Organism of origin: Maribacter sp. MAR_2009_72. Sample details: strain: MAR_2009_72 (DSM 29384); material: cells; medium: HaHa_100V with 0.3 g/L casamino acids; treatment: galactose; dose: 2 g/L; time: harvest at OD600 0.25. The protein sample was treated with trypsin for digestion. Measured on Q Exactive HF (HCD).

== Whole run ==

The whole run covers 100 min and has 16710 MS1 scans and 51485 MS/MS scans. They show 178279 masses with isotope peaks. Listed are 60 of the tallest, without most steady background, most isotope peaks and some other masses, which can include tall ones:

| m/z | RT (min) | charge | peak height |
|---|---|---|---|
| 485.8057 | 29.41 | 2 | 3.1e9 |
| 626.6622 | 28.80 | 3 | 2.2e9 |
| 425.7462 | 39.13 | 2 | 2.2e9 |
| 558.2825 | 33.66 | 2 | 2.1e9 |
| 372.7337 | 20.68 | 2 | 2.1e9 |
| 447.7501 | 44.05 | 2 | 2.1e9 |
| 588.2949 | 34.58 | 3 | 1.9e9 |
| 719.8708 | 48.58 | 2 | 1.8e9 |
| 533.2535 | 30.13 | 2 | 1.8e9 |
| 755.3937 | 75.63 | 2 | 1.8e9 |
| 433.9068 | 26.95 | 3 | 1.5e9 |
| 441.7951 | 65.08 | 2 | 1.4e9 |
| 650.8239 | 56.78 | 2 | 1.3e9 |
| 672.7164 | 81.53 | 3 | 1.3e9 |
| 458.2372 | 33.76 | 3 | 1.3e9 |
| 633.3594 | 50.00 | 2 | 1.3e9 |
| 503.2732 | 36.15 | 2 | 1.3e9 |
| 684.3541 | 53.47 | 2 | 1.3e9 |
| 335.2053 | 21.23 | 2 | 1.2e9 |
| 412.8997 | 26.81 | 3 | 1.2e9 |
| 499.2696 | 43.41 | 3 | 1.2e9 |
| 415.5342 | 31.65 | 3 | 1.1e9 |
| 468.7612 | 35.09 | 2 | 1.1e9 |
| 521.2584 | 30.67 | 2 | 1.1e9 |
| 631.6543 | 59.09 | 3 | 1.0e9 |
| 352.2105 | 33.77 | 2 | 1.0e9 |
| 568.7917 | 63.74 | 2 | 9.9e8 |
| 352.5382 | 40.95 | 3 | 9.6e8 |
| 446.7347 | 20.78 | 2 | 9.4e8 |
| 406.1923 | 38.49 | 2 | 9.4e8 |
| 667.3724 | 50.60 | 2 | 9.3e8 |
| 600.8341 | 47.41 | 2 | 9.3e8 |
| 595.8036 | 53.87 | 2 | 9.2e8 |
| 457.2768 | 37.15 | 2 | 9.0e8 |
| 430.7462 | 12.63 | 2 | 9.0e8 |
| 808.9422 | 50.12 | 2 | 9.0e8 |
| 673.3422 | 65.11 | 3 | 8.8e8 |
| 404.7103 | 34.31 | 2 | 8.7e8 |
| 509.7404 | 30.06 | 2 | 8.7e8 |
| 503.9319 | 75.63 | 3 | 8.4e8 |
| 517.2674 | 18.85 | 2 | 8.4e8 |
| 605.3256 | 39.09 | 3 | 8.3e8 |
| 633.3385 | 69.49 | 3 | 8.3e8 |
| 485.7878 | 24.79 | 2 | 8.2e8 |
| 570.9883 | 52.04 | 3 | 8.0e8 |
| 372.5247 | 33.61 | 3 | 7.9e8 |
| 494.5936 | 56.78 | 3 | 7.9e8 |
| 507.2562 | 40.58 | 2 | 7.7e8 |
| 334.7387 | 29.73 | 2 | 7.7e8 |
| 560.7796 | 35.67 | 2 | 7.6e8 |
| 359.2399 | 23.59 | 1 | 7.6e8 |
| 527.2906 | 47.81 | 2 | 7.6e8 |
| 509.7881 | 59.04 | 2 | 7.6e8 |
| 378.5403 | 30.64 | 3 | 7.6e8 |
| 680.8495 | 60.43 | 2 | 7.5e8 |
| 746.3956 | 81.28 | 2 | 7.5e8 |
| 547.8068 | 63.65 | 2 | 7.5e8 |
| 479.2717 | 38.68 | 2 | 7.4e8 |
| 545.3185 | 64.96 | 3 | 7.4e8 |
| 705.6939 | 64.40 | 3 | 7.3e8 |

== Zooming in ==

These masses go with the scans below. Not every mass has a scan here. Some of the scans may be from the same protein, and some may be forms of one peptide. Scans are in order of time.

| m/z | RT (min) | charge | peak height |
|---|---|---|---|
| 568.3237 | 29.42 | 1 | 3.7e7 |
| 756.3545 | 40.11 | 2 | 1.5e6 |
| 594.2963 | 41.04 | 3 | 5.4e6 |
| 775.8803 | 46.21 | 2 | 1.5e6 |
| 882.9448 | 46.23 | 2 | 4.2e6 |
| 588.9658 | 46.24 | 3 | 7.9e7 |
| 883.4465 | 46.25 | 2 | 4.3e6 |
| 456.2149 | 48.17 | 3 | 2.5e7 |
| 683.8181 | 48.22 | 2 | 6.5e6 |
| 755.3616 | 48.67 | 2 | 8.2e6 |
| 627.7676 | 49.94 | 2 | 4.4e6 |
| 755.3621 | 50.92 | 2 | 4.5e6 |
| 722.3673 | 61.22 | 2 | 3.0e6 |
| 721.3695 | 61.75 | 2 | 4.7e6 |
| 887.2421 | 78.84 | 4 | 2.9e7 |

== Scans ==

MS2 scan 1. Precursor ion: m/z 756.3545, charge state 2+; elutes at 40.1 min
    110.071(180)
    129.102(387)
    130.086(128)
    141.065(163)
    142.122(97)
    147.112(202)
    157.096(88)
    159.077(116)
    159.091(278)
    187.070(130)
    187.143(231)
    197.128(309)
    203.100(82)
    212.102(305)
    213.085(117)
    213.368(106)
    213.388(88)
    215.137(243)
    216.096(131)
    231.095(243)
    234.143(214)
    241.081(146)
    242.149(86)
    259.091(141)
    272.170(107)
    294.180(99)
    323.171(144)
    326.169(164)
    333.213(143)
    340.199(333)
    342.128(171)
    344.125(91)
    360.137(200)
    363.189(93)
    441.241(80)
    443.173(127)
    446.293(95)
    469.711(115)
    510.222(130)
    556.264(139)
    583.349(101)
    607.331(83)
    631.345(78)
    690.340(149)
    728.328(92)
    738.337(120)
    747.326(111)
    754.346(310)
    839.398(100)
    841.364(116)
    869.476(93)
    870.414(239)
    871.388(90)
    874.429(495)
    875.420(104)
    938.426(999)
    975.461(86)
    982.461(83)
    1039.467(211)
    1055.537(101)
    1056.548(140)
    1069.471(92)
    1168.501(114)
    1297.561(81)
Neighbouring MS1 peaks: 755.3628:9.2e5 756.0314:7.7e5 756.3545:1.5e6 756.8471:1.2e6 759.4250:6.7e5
Ion assignments: 147.112 = y1 +K | 363.189 = y3 +TD | 510.222 = y4 +M[+15.9949] | 754.346 = y6 +PF | 841.364 = y7 +S | 938.426 = y8 +P | 469.711 = y8^2 | 1039.467 = y9 +T | 1168.501 = y10 +E | 1297.561 = y11 +E | 215.137 = b2 +LT | 129.102 = y1-H2O | 130.086 = y1-NH3 | 690.340 = y6-CH4SO | 874.429 = y8-CH4SO | 197.128 = b2-H2O | 326.169 = b3-H2O | 556.264 = b5-H2O | 187.143 = a2 | 342.128 = TEE-H2O internal | 360.137 = TEE internal
Best hit: LTEETPSPFM[+15.9949]TDK
Probability: 0.90
From: Biotin carboxylase (SAMN05192540_1047, A0A1H4KRU4, Maribacter dokdonensis)

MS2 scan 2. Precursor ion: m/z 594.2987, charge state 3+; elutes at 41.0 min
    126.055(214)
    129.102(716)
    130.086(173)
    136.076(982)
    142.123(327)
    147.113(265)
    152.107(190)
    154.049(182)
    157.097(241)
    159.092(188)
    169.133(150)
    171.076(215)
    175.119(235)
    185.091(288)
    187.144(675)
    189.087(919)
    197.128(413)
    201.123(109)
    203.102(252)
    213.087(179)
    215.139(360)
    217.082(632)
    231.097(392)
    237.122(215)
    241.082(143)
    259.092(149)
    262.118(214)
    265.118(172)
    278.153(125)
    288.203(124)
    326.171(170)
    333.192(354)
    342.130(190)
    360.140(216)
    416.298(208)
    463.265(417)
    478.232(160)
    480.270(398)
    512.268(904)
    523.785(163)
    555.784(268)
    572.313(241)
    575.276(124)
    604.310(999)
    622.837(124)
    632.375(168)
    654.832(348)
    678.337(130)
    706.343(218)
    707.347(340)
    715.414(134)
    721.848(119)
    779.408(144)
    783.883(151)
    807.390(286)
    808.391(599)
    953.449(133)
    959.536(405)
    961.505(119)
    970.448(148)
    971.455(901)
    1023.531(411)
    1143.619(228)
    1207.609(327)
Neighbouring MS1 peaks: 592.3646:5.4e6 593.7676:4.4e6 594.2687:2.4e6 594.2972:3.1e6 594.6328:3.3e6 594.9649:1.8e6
Compared with scan 1, the neutral mass is about 269.18 Da heavier. The peaks in common include that scan's b2. Shifted by that mass: that scan's y1 to 416.298 (y3 here), y3 to 632.375 (y5 here), y4 to 779.408 (y6 here), y6 to 1023.531 (y8 here), y8 to 1207.609 (y10 here).
Ion assignments: 175.119 = y1 +R | 288.203 = y2 +L | 416.298 = y3 +K | 632.375 = y5 +TD | 779.408 = y6 +M[+15.9949] | 1023.531 = y8 +PF | 512.268 = y8^2 | 555.784 = y9^2 +S | 1207.609 = y10 +P | 604.310 = y10^2 | 654.832 = y11^2 +T | 783.883 = y13^2 +EE | 215.139 = b2 +LT | 715.414 = y6-CH4SO | 959.536 = y8-CH4SO | 480.270 = y8-CH4SO^2 | 523.785 = y9-CH4SO^2 | 1143.619 = y10-CH4SO | 572.313 = y10-CH4SO^2 | 622.837 = y11-CH4SO^2 | 197.128 = b2-H2O | 326.171 = b3-H2O | 187.144 = a2 | 342.130 = TEE-H2O internal | 360.140 = TEE internal
Best hit: LTEETPSPFM[+15.9949]TDKLR
Probability: 0.99
From: Biotin carboxylase (SAMN05192540_1047, A0A1H4KRU4, Maribacter dokdonensis)

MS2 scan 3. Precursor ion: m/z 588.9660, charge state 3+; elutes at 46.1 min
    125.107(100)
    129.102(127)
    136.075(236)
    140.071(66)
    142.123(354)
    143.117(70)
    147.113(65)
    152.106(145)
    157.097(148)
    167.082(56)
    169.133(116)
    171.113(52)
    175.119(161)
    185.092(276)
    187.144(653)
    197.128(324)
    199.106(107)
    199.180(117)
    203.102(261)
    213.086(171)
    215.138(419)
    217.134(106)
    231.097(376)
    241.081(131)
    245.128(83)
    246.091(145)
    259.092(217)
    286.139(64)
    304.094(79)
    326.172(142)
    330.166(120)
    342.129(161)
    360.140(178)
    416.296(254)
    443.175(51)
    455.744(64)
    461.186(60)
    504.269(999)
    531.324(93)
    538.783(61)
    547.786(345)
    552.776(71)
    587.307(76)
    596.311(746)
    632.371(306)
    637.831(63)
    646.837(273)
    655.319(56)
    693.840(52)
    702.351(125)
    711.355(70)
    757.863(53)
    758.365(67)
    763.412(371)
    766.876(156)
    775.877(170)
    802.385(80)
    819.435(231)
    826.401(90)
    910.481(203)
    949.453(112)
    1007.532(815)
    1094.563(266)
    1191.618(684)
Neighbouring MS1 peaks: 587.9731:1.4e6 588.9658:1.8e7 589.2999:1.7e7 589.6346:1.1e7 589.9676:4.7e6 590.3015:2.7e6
Relative to scan 2, this peptide measures about 16.00 Da lighter. Shared peaks include scan 2's b2, y1, y3 and y5. Moved by the same mass, divided by the ion's charge: scan 2's y6 to 763.412, y8 to 1007.532, y8^2 to 504.269, y9^2 to 547.786, y10 to 1191.618.
Ion assignments: 175.119 = y1 +R | 416.296 = y3 +KL | 531.324 = y4 +D | 632.371 = y5 +T | 763.412 = y6 +M | 910.481 = y7 +F | 455.744 = y7^2 | 1007.532 = y8 +P | 504.269 = y8^2 | 1094.563 = y9 +S | 547.786 = y9^2 | 1191.618 = y10 +P | 596.311 = y10^2 | 646.837 = y11^2 +T | 711.355 = y12^2 +E | 775.877 = y13^2 +E | 826.401 = y14^2 +T | 215.138 = b2 +LT | 538.783 = y9-H2O^2 | 587.307 = y10-H2O^2 | 637.831 = y11-H2O^2 | 702.351 = y12-H2O^2 | 766.876 = y13-H2O^2 | 197.128 = b2-H2O | 326.172 = b3-H2O | 187.144 = a2 | 157.097 = PS-CO internal | 167.082 = PS-H2O internal | 171.113 = TP-CO internal | 185.092 = PS internal | 199.106 = TP internal | 203.102 = TE-CO internal | 213.086 = TE-H2O internal | 217.134 = PF-CO internal | 231.097 = TE internal | 241.081 = EE-H2O internal | 245.128 = PF internal | 259.092 = EE internal | 286.139 = TPS internal | 342.129 = TEE-H2O internal | 360.140 = TEE internal | 461.186 = TEET internal
Best hit: LTEETPSPFMTDKLR
Probability: 0.99
From: Biotin carboxylase (SAMN05192540_1047, A0A1H4KRU4, Maribacter dokdonensis)

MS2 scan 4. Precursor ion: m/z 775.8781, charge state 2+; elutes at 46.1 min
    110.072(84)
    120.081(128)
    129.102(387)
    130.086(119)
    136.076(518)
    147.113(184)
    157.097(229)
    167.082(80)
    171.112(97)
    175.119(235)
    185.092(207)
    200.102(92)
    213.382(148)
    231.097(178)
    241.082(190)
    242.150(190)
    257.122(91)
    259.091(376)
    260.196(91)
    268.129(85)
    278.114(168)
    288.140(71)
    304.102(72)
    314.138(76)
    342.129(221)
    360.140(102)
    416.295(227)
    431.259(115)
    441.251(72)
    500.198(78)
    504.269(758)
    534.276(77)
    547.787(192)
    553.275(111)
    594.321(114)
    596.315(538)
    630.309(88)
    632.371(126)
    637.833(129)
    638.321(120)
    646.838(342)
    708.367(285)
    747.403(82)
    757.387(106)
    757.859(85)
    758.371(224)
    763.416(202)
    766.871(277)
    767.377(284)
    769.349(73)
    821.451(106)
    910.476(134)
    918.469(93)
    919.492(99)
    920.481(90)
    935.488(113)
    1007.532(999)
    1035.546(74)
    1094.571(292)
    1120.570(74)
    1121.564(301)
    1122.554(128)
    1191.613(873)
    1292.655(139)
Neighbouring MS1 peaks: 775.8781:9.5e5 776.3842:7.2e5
Relative to scan 3, this peptide measures about 214.13 Da lighter. The two peak together, so the shorter may have broken off the longer in the ion source. The peaks in common include that scan's y7, y8, y8^2, y9, y9^2, y10, y10^2 and y11^2.
Ion assignments: 175.119 = y1 +R | 416.295 = y3 +KL | 632.371 = y5 +TD | 763.416 = y6 +M | 910.476 = y7 +F | 1007.532 = y8 +P | 504.269 = y8^2 | 1094.571 = y9 +S | 547.787 = y9^2 | 1191.613 = y10 +P | 596.315 = y10^2 | 1292.655 = y11 +T | 646.838 = y11^2 | 259.091 = b2 +EE | 360.140 = b3 +T | 637.833 = y11-H2O^2 | 638.321 = y11-NH3^2 | 241.082 = b2-H2O | 342.129 = b3-H2O | 231.097 = a2 | 766.871 = precursor-H2O^2 | 767.377 = precursor-NH3^2 | 157.097 = PS-CO internal | 167.082 = PS-H2O internal | 185.092 = PS internal | 120.081 = imm(F)
Best hit: EETPSPFMTDKLR
Probability: 0.99
From: Biotin carboxylase (SAMN05192540_1047, A0A1H4KRU4, Maribacter dokdonensis)

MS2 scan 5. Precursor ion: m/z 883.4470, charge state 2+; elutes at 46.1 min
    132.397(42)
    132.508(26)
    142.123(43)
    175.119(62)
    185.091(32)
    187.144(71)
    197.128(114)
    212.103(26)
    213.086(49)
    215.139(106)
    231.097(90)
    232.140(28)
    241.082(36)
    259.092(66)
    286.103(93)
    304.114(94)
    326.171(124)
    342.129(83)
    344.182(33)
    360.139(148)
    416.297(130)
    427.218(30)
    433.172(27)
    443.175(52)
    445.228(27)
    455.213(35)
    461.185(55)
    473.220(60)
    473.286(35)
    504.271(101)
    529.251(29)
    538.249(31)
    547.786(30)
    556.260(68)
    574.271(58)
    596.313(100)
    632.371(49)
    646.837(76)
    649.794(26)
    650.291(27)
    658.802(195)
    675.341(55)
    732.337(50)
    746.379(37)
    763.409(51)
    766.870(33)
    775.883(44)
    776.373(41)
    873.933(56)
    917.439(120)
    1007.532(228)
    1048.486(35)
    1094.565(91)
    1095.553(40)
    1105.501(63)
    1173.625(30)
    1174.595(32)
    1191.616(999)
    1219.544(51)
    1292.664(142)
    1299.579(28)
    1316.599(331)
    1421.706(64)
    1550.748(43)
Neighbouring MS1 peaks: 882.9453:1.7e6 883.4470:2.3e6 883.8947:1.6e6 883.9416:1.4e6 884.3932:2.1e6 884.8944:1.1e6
Ion assignments: 175.119 = y1 +R | 416.297 = y3 +KL | 632.371 = y5 +TD | 763.409 = y6 +M | 1007.532 = y8 +PF | 504.271 = y8^2 | 1094.565 = y9 +S | 547.786 = y9^2 | 1191.616 = y10 +P | 596.313 = y10^2 | 1292.664 = y11 +T | 646.837 = y11^2 | 1421.706 = y12 +E | 1550.748 = y13 +E | 775.883 = y13^2 | 215.139 = b2 +LT | 344.182 = b3 +E | 473.220 = b4 +E | 574.271 = b5 +T | 746.379 = y6-NH3 | 1174.595 = y10-NH3 | 766.870 = y13-H2O^2 | 197.128 = b2-H2O | 326.171 = b3-H2O | 455.213 = b4-H2O | 556.260 = b5-H2O | 187.144 = a2 | 445.228 = a4 | 873.933 = precursor-H2O^2 | 185.091 = PS internal | 213.086 = TE-H2O internal | 231.097 = TE internal | 241.082 = EE-H2O internal | 259.092 = EE internal | 342.129 = TEE-H2O internal | 360.139 = TEE internal | 461.185 = TEET internal
Best hit: LTEETPSPFMTDKLR as its M+1 isotope
Probability: 0.99
From: Biotin carboxylase (SAMN05192540_1047, A0A1H4KRU4, Maribacter dokdonensis)

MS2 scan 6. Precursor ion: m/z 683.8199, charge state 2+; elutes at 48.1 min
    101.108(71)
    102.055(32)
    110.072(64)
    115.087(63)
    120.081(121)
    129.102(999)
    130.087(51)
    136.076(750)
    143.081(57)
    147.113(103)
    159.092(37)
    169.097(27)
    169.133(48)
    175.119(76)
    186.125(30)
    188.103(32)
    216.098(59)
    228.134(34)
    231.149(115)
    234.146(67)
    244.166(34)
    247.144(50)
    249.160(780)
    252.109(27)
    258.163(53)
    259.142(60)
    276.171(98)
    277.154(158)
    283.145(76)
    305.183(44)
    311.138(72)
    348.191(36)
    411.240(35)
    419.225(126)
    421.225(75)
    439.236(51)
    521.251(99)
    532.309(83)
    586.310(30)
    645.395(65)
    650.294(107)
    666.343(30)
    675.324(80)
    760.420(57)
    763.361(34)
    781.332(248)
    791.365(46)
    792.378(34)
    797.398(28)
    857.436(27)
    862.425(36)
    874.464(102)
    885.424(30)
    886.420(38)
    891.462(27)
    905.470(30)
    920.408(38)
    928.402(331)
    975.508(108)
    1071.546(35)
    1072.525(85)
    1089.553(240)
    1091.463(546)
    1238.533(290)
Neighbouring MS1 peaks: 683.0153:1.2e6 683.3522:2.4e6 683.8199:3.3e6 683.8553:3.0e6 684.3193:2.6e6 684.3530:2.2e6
Ion assignments: 175.119 = y1 +R | 521.251 = y4 +MNT | 650.294 = y5 +E | 781.332 = y6 +M | 928.402 = y7 +F | 1238.533 = y9 +FY | 276.171 = b2 +KF | 439.236 = b3 +Y | 1091.463 = b8 | 258.163 = b2-H2O | 259.142 = b2-NH3 | 421.225 = b3-H2O | 101.108 = a1 | 411.240 = a3 | 188.103 = NT-CO internal | 216.098 = NT internal | 283.145 = FY-CO internal | 311.138 = FY internal | 102.055 = imm(E) | 120.081 = imm(F) | 136.076 = imm(Y)
Best hit: KFYFMEMNTR
Probability: 0.99
From: Biotin carboxylase (SAMN05192540_1047, A0A1H4KRU4, Maribacter dokdonensis)

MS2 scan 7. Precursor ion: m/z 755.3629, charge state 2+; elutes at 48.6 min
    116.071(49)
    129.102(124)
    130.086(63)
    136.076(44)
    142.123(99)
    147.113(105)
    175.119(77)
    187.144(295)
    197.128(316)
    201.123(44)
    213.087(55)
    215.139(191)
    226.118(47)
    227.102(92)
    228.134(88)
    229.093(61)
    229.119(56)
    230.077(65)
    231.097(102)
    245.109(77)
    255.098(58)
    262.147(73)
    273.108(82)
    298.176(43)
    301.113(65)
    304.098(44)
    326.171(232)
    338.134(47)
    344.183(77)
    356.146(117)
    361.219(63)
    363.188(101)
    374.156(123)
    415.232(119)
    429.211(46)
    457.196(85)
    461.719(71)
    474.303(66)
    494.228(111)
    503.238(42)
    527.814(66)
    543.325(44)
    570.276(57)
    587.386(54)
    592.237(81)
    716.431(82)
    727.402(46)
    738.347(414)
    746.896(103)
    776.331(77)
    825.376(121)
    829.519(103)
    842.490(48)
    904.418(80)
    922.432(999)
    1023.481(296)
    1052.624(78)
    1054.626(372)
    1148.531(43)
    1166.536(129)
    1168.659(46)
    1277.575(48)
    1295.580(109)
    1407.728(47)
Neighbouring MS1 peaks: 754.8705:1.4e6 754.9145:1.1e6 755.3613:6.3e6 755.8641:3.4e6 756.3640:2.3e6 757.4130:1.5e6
Compared with scan 1, the neutral mass is about 1.98 Da lighter. Recurring here: that scan's b2, y1 and y3. Shifted by that mass: that scan's y10 to 1166.536, y11 to 1295.580.
Ion assignments: 147.113 = y1 +K | 363.188 = y3 +TD | 494.228 = y4 +M | 738.347 = y6 +PF | 825.376 = y7 +S | 922.432 = y8 +P | 461.719 = y8^2 | 1023.481 = y9 +T | 1166.536 = y10 +E[+14.0157] | 1295.580 = y11 +E | 215.139 = b2 +LT | 344.183 = b3 +E | 129.102 = y1-H2O | 130.086 = y1-NH3 | 904.418 = y8-H2O | 503.238 = y9-H2O^2 | 1148.531 = y10-H2O | 1277.575 = y11-H2O | 197.128 = b2-H2O | 326.171 = b3-H2O | 570.276 = b5-H2O | 187.144 = a2 | 213.087 = TE-H2O internal | 231.097 = TE internal | 255.098 = EE[+14.0157]-H2O internal | 273.108 = EE[+14.0157] internal | 356.146 = TEE[+14.0157]-H2O internal | 374.156 = TEE[+14.0157] internal | 429.211 = PSPF internal
Best hit: LTEE[+14.0157]TPSPFMTDK
Probability: 0.90
From: Biotin carboxylase (SAMN05192540_1047, A0A1H4KRU4, Maribacter dokdonensis)

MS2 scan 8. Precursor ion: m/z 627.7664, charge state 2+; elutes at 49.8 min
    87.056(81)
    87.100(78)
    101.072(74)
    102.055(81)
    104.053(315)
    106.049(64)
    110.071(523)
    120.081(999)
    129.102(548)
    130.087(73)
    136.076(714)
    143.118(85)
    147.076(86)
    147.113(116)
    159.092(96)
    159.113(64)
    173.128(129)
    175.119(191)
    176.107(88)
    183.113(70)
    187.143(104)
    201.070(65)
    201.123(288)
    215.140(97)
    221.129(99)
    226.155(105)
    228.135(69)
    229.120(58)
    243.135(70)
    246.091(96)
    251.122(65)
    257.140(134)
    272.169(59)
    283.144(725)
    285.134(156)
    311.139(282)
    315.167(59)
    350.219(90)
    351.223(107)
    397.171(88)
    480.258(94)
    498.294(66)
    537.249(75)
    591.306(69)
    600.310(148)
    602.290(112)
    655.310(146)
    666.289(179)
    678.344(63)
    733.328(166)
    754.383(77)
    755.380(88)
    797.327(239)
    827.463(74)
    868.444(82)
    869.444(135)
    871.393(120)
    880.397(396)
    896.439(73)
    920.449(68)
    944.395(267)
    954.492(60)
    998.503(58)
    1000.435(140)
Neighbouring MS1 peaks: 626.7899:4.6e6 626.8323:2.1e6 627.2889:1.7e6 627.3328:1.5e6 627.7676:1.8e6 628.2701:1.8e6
Ion assignments: 175.119 = y1 +R | 537.249 = y4 +M[+15.9949]NT | 666.289 = y5 +E | 797.327 = y6 +M | 944.395 = y7 +F | 311.139 = b2 +FY | 602.290 = y5-CH4SO | 733.328 = y6-CH4SO | 880.397 = y7-CH4SO | 283.144 = a2 | 87.056 = imm(N) | 102.055 = imm(E) | 104.053 = imm(M) | 120.081 = imm(F) | 136.076 = imm(Y)
Best hit: FYFMEM[+15.9949]NTR
Probability: 0.99
From: Biotin carboxylase (SAMN05192540_1047, A0A1H4KRU4, Maribacter dokdonensis)

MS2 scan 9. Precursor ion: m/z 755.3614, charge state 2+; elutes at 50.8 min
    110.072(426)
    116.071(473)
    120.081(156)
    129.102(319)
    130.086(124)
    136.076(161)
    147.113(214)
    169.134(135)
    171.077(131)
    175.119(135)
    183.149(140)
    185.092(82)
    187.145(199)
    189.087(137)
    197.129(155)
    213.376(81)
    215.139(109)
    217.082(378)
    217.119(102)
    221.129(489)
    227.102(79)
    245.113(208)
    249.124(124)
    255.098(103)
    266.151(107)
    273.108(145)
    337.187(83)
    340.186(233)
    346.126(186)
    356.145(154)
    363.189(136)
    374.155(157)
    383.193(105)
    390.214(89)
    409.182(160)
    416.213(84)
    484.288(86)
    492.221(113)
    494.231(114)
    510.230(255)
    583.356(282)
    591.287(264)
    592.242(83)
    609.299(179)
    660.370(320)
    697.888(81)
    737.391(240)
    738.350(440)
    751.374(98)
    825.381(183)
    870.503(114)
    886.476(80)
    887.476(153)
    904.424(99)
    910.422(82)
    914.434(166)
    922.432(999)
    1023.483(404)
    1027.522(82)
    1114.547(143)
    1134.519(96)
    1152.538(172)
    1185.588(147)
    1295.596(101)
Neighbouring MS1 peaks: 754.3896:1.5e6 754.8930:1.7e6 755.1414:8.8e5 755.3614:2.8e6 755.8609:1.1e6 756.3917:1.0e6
Same precursor as scan 7, but 2 min later. A modification may sit on another residue here, which would move the fragments between the two sites. Shared peaks include that scan's y1, y3, y4, y6, y7, y8, y9 and y11.
Ion assignments: 147.113 = y1 +K | 363.189 = y3 +TD | 494.231 = y4 +M | 738.350 = y6 +PF | 825.381 = y7 +S | 922.432 = y8 +P | 1023.483 = y9 +T | 1152.538 = y10 +E | 1295.596 = y11 +E[+14.0157] | 215.139 = b2 +LT | 129.102 = y1-H2O | 130.086 = y1-NH3 | 245.113 = y2-NH3 | 904.424 = y8-H2O | 1134.519 = y10-H2O | 197.129 = b2-H2O | 340.186 = b3-H2O | 187.145 = a2 | 356.145 = TE[+14.0157]E-H2O internal | 374.155 = TE[+14.0157]E internal | 383.193 = TPSP internal | 592.242 = PFMTD internal | 120.081 = imm(F)
Best hit: LTE[+14.0157]ETPSPFMTDK
Probability: 0.90
From: Biotin carboxylase (SAMN05192540_1047, A0A1H4KRU4, Maribacter dokdonensis)

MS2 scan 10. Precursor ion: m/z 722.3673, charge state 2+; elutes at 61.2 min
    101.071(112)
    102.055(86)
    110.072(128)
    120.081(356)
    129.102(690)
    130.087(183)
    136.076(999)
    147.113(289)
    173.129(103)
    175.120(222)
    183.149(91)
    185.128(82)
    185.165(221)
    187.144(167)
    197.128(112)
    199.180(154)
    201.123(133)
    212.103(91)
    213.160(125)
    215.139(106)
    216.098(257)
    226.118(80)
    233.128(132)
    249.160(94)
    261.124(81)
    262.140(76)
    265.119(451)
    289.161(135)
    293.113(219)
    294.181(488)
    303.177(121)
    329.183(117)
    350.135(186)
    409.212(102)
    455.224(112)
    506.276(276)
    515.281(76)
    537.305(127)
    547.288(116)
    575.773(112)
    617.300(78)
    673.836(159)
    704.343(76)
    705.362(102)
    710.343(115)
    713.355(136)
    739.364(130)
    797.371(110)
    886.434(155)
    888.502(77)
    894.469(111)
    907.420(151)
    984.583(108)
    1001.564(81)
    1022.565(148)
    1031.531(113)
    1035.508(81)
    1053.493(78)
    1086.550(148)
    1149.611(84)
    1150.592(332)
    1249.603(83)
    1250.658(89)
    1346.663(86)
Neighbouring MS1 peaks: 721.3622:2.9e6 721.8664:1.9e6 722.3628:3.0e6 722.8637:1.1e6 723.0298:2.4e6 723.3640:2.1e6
Ion assignments: 147.113 = y1 +K | 262.140 = y2 +D | 1149.611 = y11 | 293.113 = b2 +YE | 350.135 = b3 +G | 129.102 = y1-H2O | 130.087 = y1-NH3 | 265.119 = a2 | 102.055 = imm(E) | 120.081 = imm(F) | 136.076 = imm(Y)
Best hit: YEGAGTIEFLVDK as its M+2 isotope
Probability: 0.55
Other possibilities: other (0.45)
From: Biotin carboxylase (SAMN05192540_1047, A0A1H4KRU4, Maribacter dokdonensis), if the peptide is right

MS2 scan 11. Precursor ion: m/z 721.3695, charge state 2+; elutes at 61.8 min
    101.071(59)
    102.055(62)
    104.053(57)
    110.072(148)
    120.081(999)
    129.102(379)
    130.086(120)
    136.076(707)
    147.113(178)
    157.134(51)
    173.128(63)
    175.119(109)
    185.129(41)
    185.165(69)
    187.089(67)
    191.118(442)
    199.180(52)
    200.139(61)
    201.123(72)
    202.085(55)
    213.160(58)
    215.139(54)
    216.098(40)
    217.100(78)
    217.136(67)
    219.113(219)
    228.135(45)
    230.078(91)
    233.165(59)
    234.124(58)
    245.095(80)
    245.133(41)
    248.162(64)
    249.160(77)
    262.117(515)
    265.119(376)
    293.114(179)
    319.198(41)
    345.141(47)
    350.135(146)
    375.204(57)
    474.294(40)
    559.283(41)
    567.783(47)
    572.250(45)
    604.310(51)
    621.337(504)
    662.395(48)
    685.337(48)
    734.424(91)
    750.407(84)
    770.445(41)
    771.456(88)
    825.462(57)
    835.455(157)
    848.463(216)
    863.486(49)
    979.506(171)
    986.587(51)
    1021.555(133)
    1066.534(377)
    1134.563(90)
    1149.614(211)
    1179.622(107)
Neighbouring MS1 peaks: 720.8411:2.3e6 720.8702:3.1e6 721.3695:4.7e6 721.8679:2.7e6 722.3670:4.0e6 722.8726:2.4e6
Ion assignments: 147.113 = y1 +K | 474.294 = y4 +LVD | 750.407 = y6 +EF | 863.486 = y7 +I | 1021.555 = y9 +GT | 1149.614 = y11 +GA | 293.114 = b2 +YE | 350.135 = b3 +G | 129.102 = y1-H2O | 130.086 = y1-NH3 | 265.119 = a2 | 102.055 = imm(E) | 120.081 = imm(F) | 136.076 = imm(Y)
Best hit: YEGAGTIEFLVDK
Probability: 0.90
From: Biotin carboxylase (SAMN05192540_1047, A0A1H4KRU4, Maribacter dokdonensis)
Probable second peptide in the scan: FNISMNIPSVYR, 2+, precursor 720.87. Ions: 175.119 = y1 | 262.117 = b2 | 375.204 = b3 | 621.337 = y5 | 734.424 = y6 | 848.463 = y7 | 979.506 = y8 | 1066.534 = y9 | 1179.622 = y10

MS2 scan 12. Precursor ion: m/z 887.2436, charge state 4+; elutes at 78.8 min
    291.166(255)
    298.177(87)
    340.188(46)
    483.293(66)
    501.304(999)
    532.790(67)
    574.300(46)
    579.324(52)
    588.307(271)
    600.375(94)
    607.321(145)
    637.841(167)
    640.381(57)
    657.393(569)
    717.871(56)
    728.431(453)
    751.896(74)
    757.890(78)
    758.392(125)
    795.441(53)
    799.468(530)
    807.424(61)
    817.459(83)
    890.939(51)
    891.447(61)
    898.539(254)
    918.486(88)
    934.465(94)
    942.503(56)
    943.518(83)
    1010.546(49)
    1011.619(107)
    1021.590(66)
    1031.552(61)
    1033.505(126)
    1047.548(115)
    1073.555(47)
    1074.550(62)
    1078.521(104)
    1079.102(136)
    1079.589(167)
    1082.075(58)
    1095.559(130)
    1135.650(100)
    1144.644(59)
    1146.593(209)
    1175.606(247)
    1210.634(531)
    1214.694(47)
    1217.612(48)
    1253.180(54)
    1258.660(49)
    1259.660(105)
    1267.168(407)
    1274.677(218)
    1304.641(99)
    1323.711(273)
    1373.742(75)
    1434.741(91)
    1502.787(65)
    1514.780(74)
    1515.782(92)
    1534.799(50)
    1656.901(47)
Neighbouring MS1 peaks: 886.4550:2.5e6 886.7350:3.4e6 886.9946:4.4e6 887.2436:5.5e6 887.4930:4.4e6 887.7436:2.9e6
Ion assignments: 291.166 = y3 +SGK | 501.304 = y5 +PI | 600.375 = y6 +V | 657.393 = y7 +G | 728.431 = y8 +A | 799.468 = y9 +A | 898.539 = y10 +V | 1011.619 = y11 +L | 1021.590 = y19^2 | 1079.102 = y20^2 +D | 1135.650 = y21^2 +I | 607.321 = b5 | 817.459 = b7 +PI | 1047.548 = b9 +TE | 1175.606 = b10 +Q | 588.307 = b10^2 | 1274.677 = b11 +V | 637.841 = b11^2 | 1502.787 = b13 +ID | 751.896 = b13^2 | 890.939 = b15^2 +YD | 1082.075 = b18^2 +LIR | 1146.593 = b19^2 +E | 1210.634 = b20^2 +Q | 807.424 = b20^3 | 1267.168 = b21^2 +I | 1323.711 = b22^2 +L | 483.293 = y5-H2O | 1073.555 = b18-NH3^2 | 1258.660 = b21-NH3^2 | 579.324 = a5 | 298.177 = PIS internal | 891.447 = b15^2 13C
Best hit: IQVEHPITEQVIDYDLIREQILVAAGVPISGK as its M+2 isotope
Probability: 0.99
From: Biotin carboxylase (SAMN05192540_1047, A0A1H4KRU4, Maribacter dokdonensis)

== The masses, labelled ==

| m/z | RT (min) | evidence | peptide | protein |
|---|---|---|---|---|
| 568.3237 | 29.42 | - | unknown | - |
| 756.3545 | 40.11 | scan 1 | LTEETPSPFM[+15.9949]TDK | Biotin carboxylase (A0A1H4KRU4) |
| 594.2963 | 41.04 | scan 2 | LTEETPSPFM[+15.9949]TDKLR | Biotin carboxylase (A0A1H4KRU4) |
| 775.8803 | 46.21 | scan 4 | EETPSPFMTDKLR | Biotin carboxylase (A0A1H4KRU4) |
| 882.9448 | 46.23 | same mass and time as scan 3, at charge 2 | LTEETPSPFMTDKLR | Biotin carboxylase (A0A1H4KRU4) |
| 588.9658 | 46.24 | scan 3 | LTEETPSPFMTDKLR | Biotin carboxylase (A0A1H4KRU4) |
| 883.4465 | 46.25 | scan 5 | LTEETPSPFMTDKLR as its M+1 isotope | Biotin carboxylase (A0A1H4KRU4) |
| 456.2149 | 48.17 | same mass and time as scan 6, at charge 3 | KFYFMEMNTR | Biotin carboxylase (A0A1H4KRU4) |
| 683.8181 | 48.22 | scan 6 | KFYFMEMNTR | Biotin carboxylase (A0A1H4KRU4) |
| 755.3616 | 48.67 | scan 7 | LTEE[+14.0157]TPSPFMTDK | Biotin carboxylase (A0A1H4KRU4) |
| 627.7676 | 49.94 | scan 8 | FYFMEM[+15.9949]NTR | Biotin carboxylase (A0A1H4KRU4) |
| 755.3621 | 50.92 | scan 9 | LTE[+14.0157]ETPSPFMTDK | Biotin carboxylase (A0A1H4KRU4) |
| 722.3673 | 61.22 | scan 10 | YEGAGTIEFLVDK as its M+2 isotope (uncertain) | Biotin carboxylase (A0A1H4KRU4), if the peptide is right |
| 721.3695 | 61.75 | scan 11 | YEGAGTIEFLVDK | Biotin carboxylase (A0A1H4KRU4) |
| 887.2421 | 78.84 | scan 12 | IQVEHPITEQVIDYDLIREQILVAAGVPISGK as its M+2 isotope | Biotin carboxylase (A0A1H4KRU4) |

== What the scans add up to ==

- Scans 1, 2, 3, 4, 5, 6, 7, 8, 9, 11 and 12: 7 peptides of Biotin carboxylase (SAMN05192540_1047, A0A1H4KRU4, Maribacter dokdonensis). These scans cover residues 238-252, 268-280 and 283-324 of its 450 residues. Scan 10 may belong here too.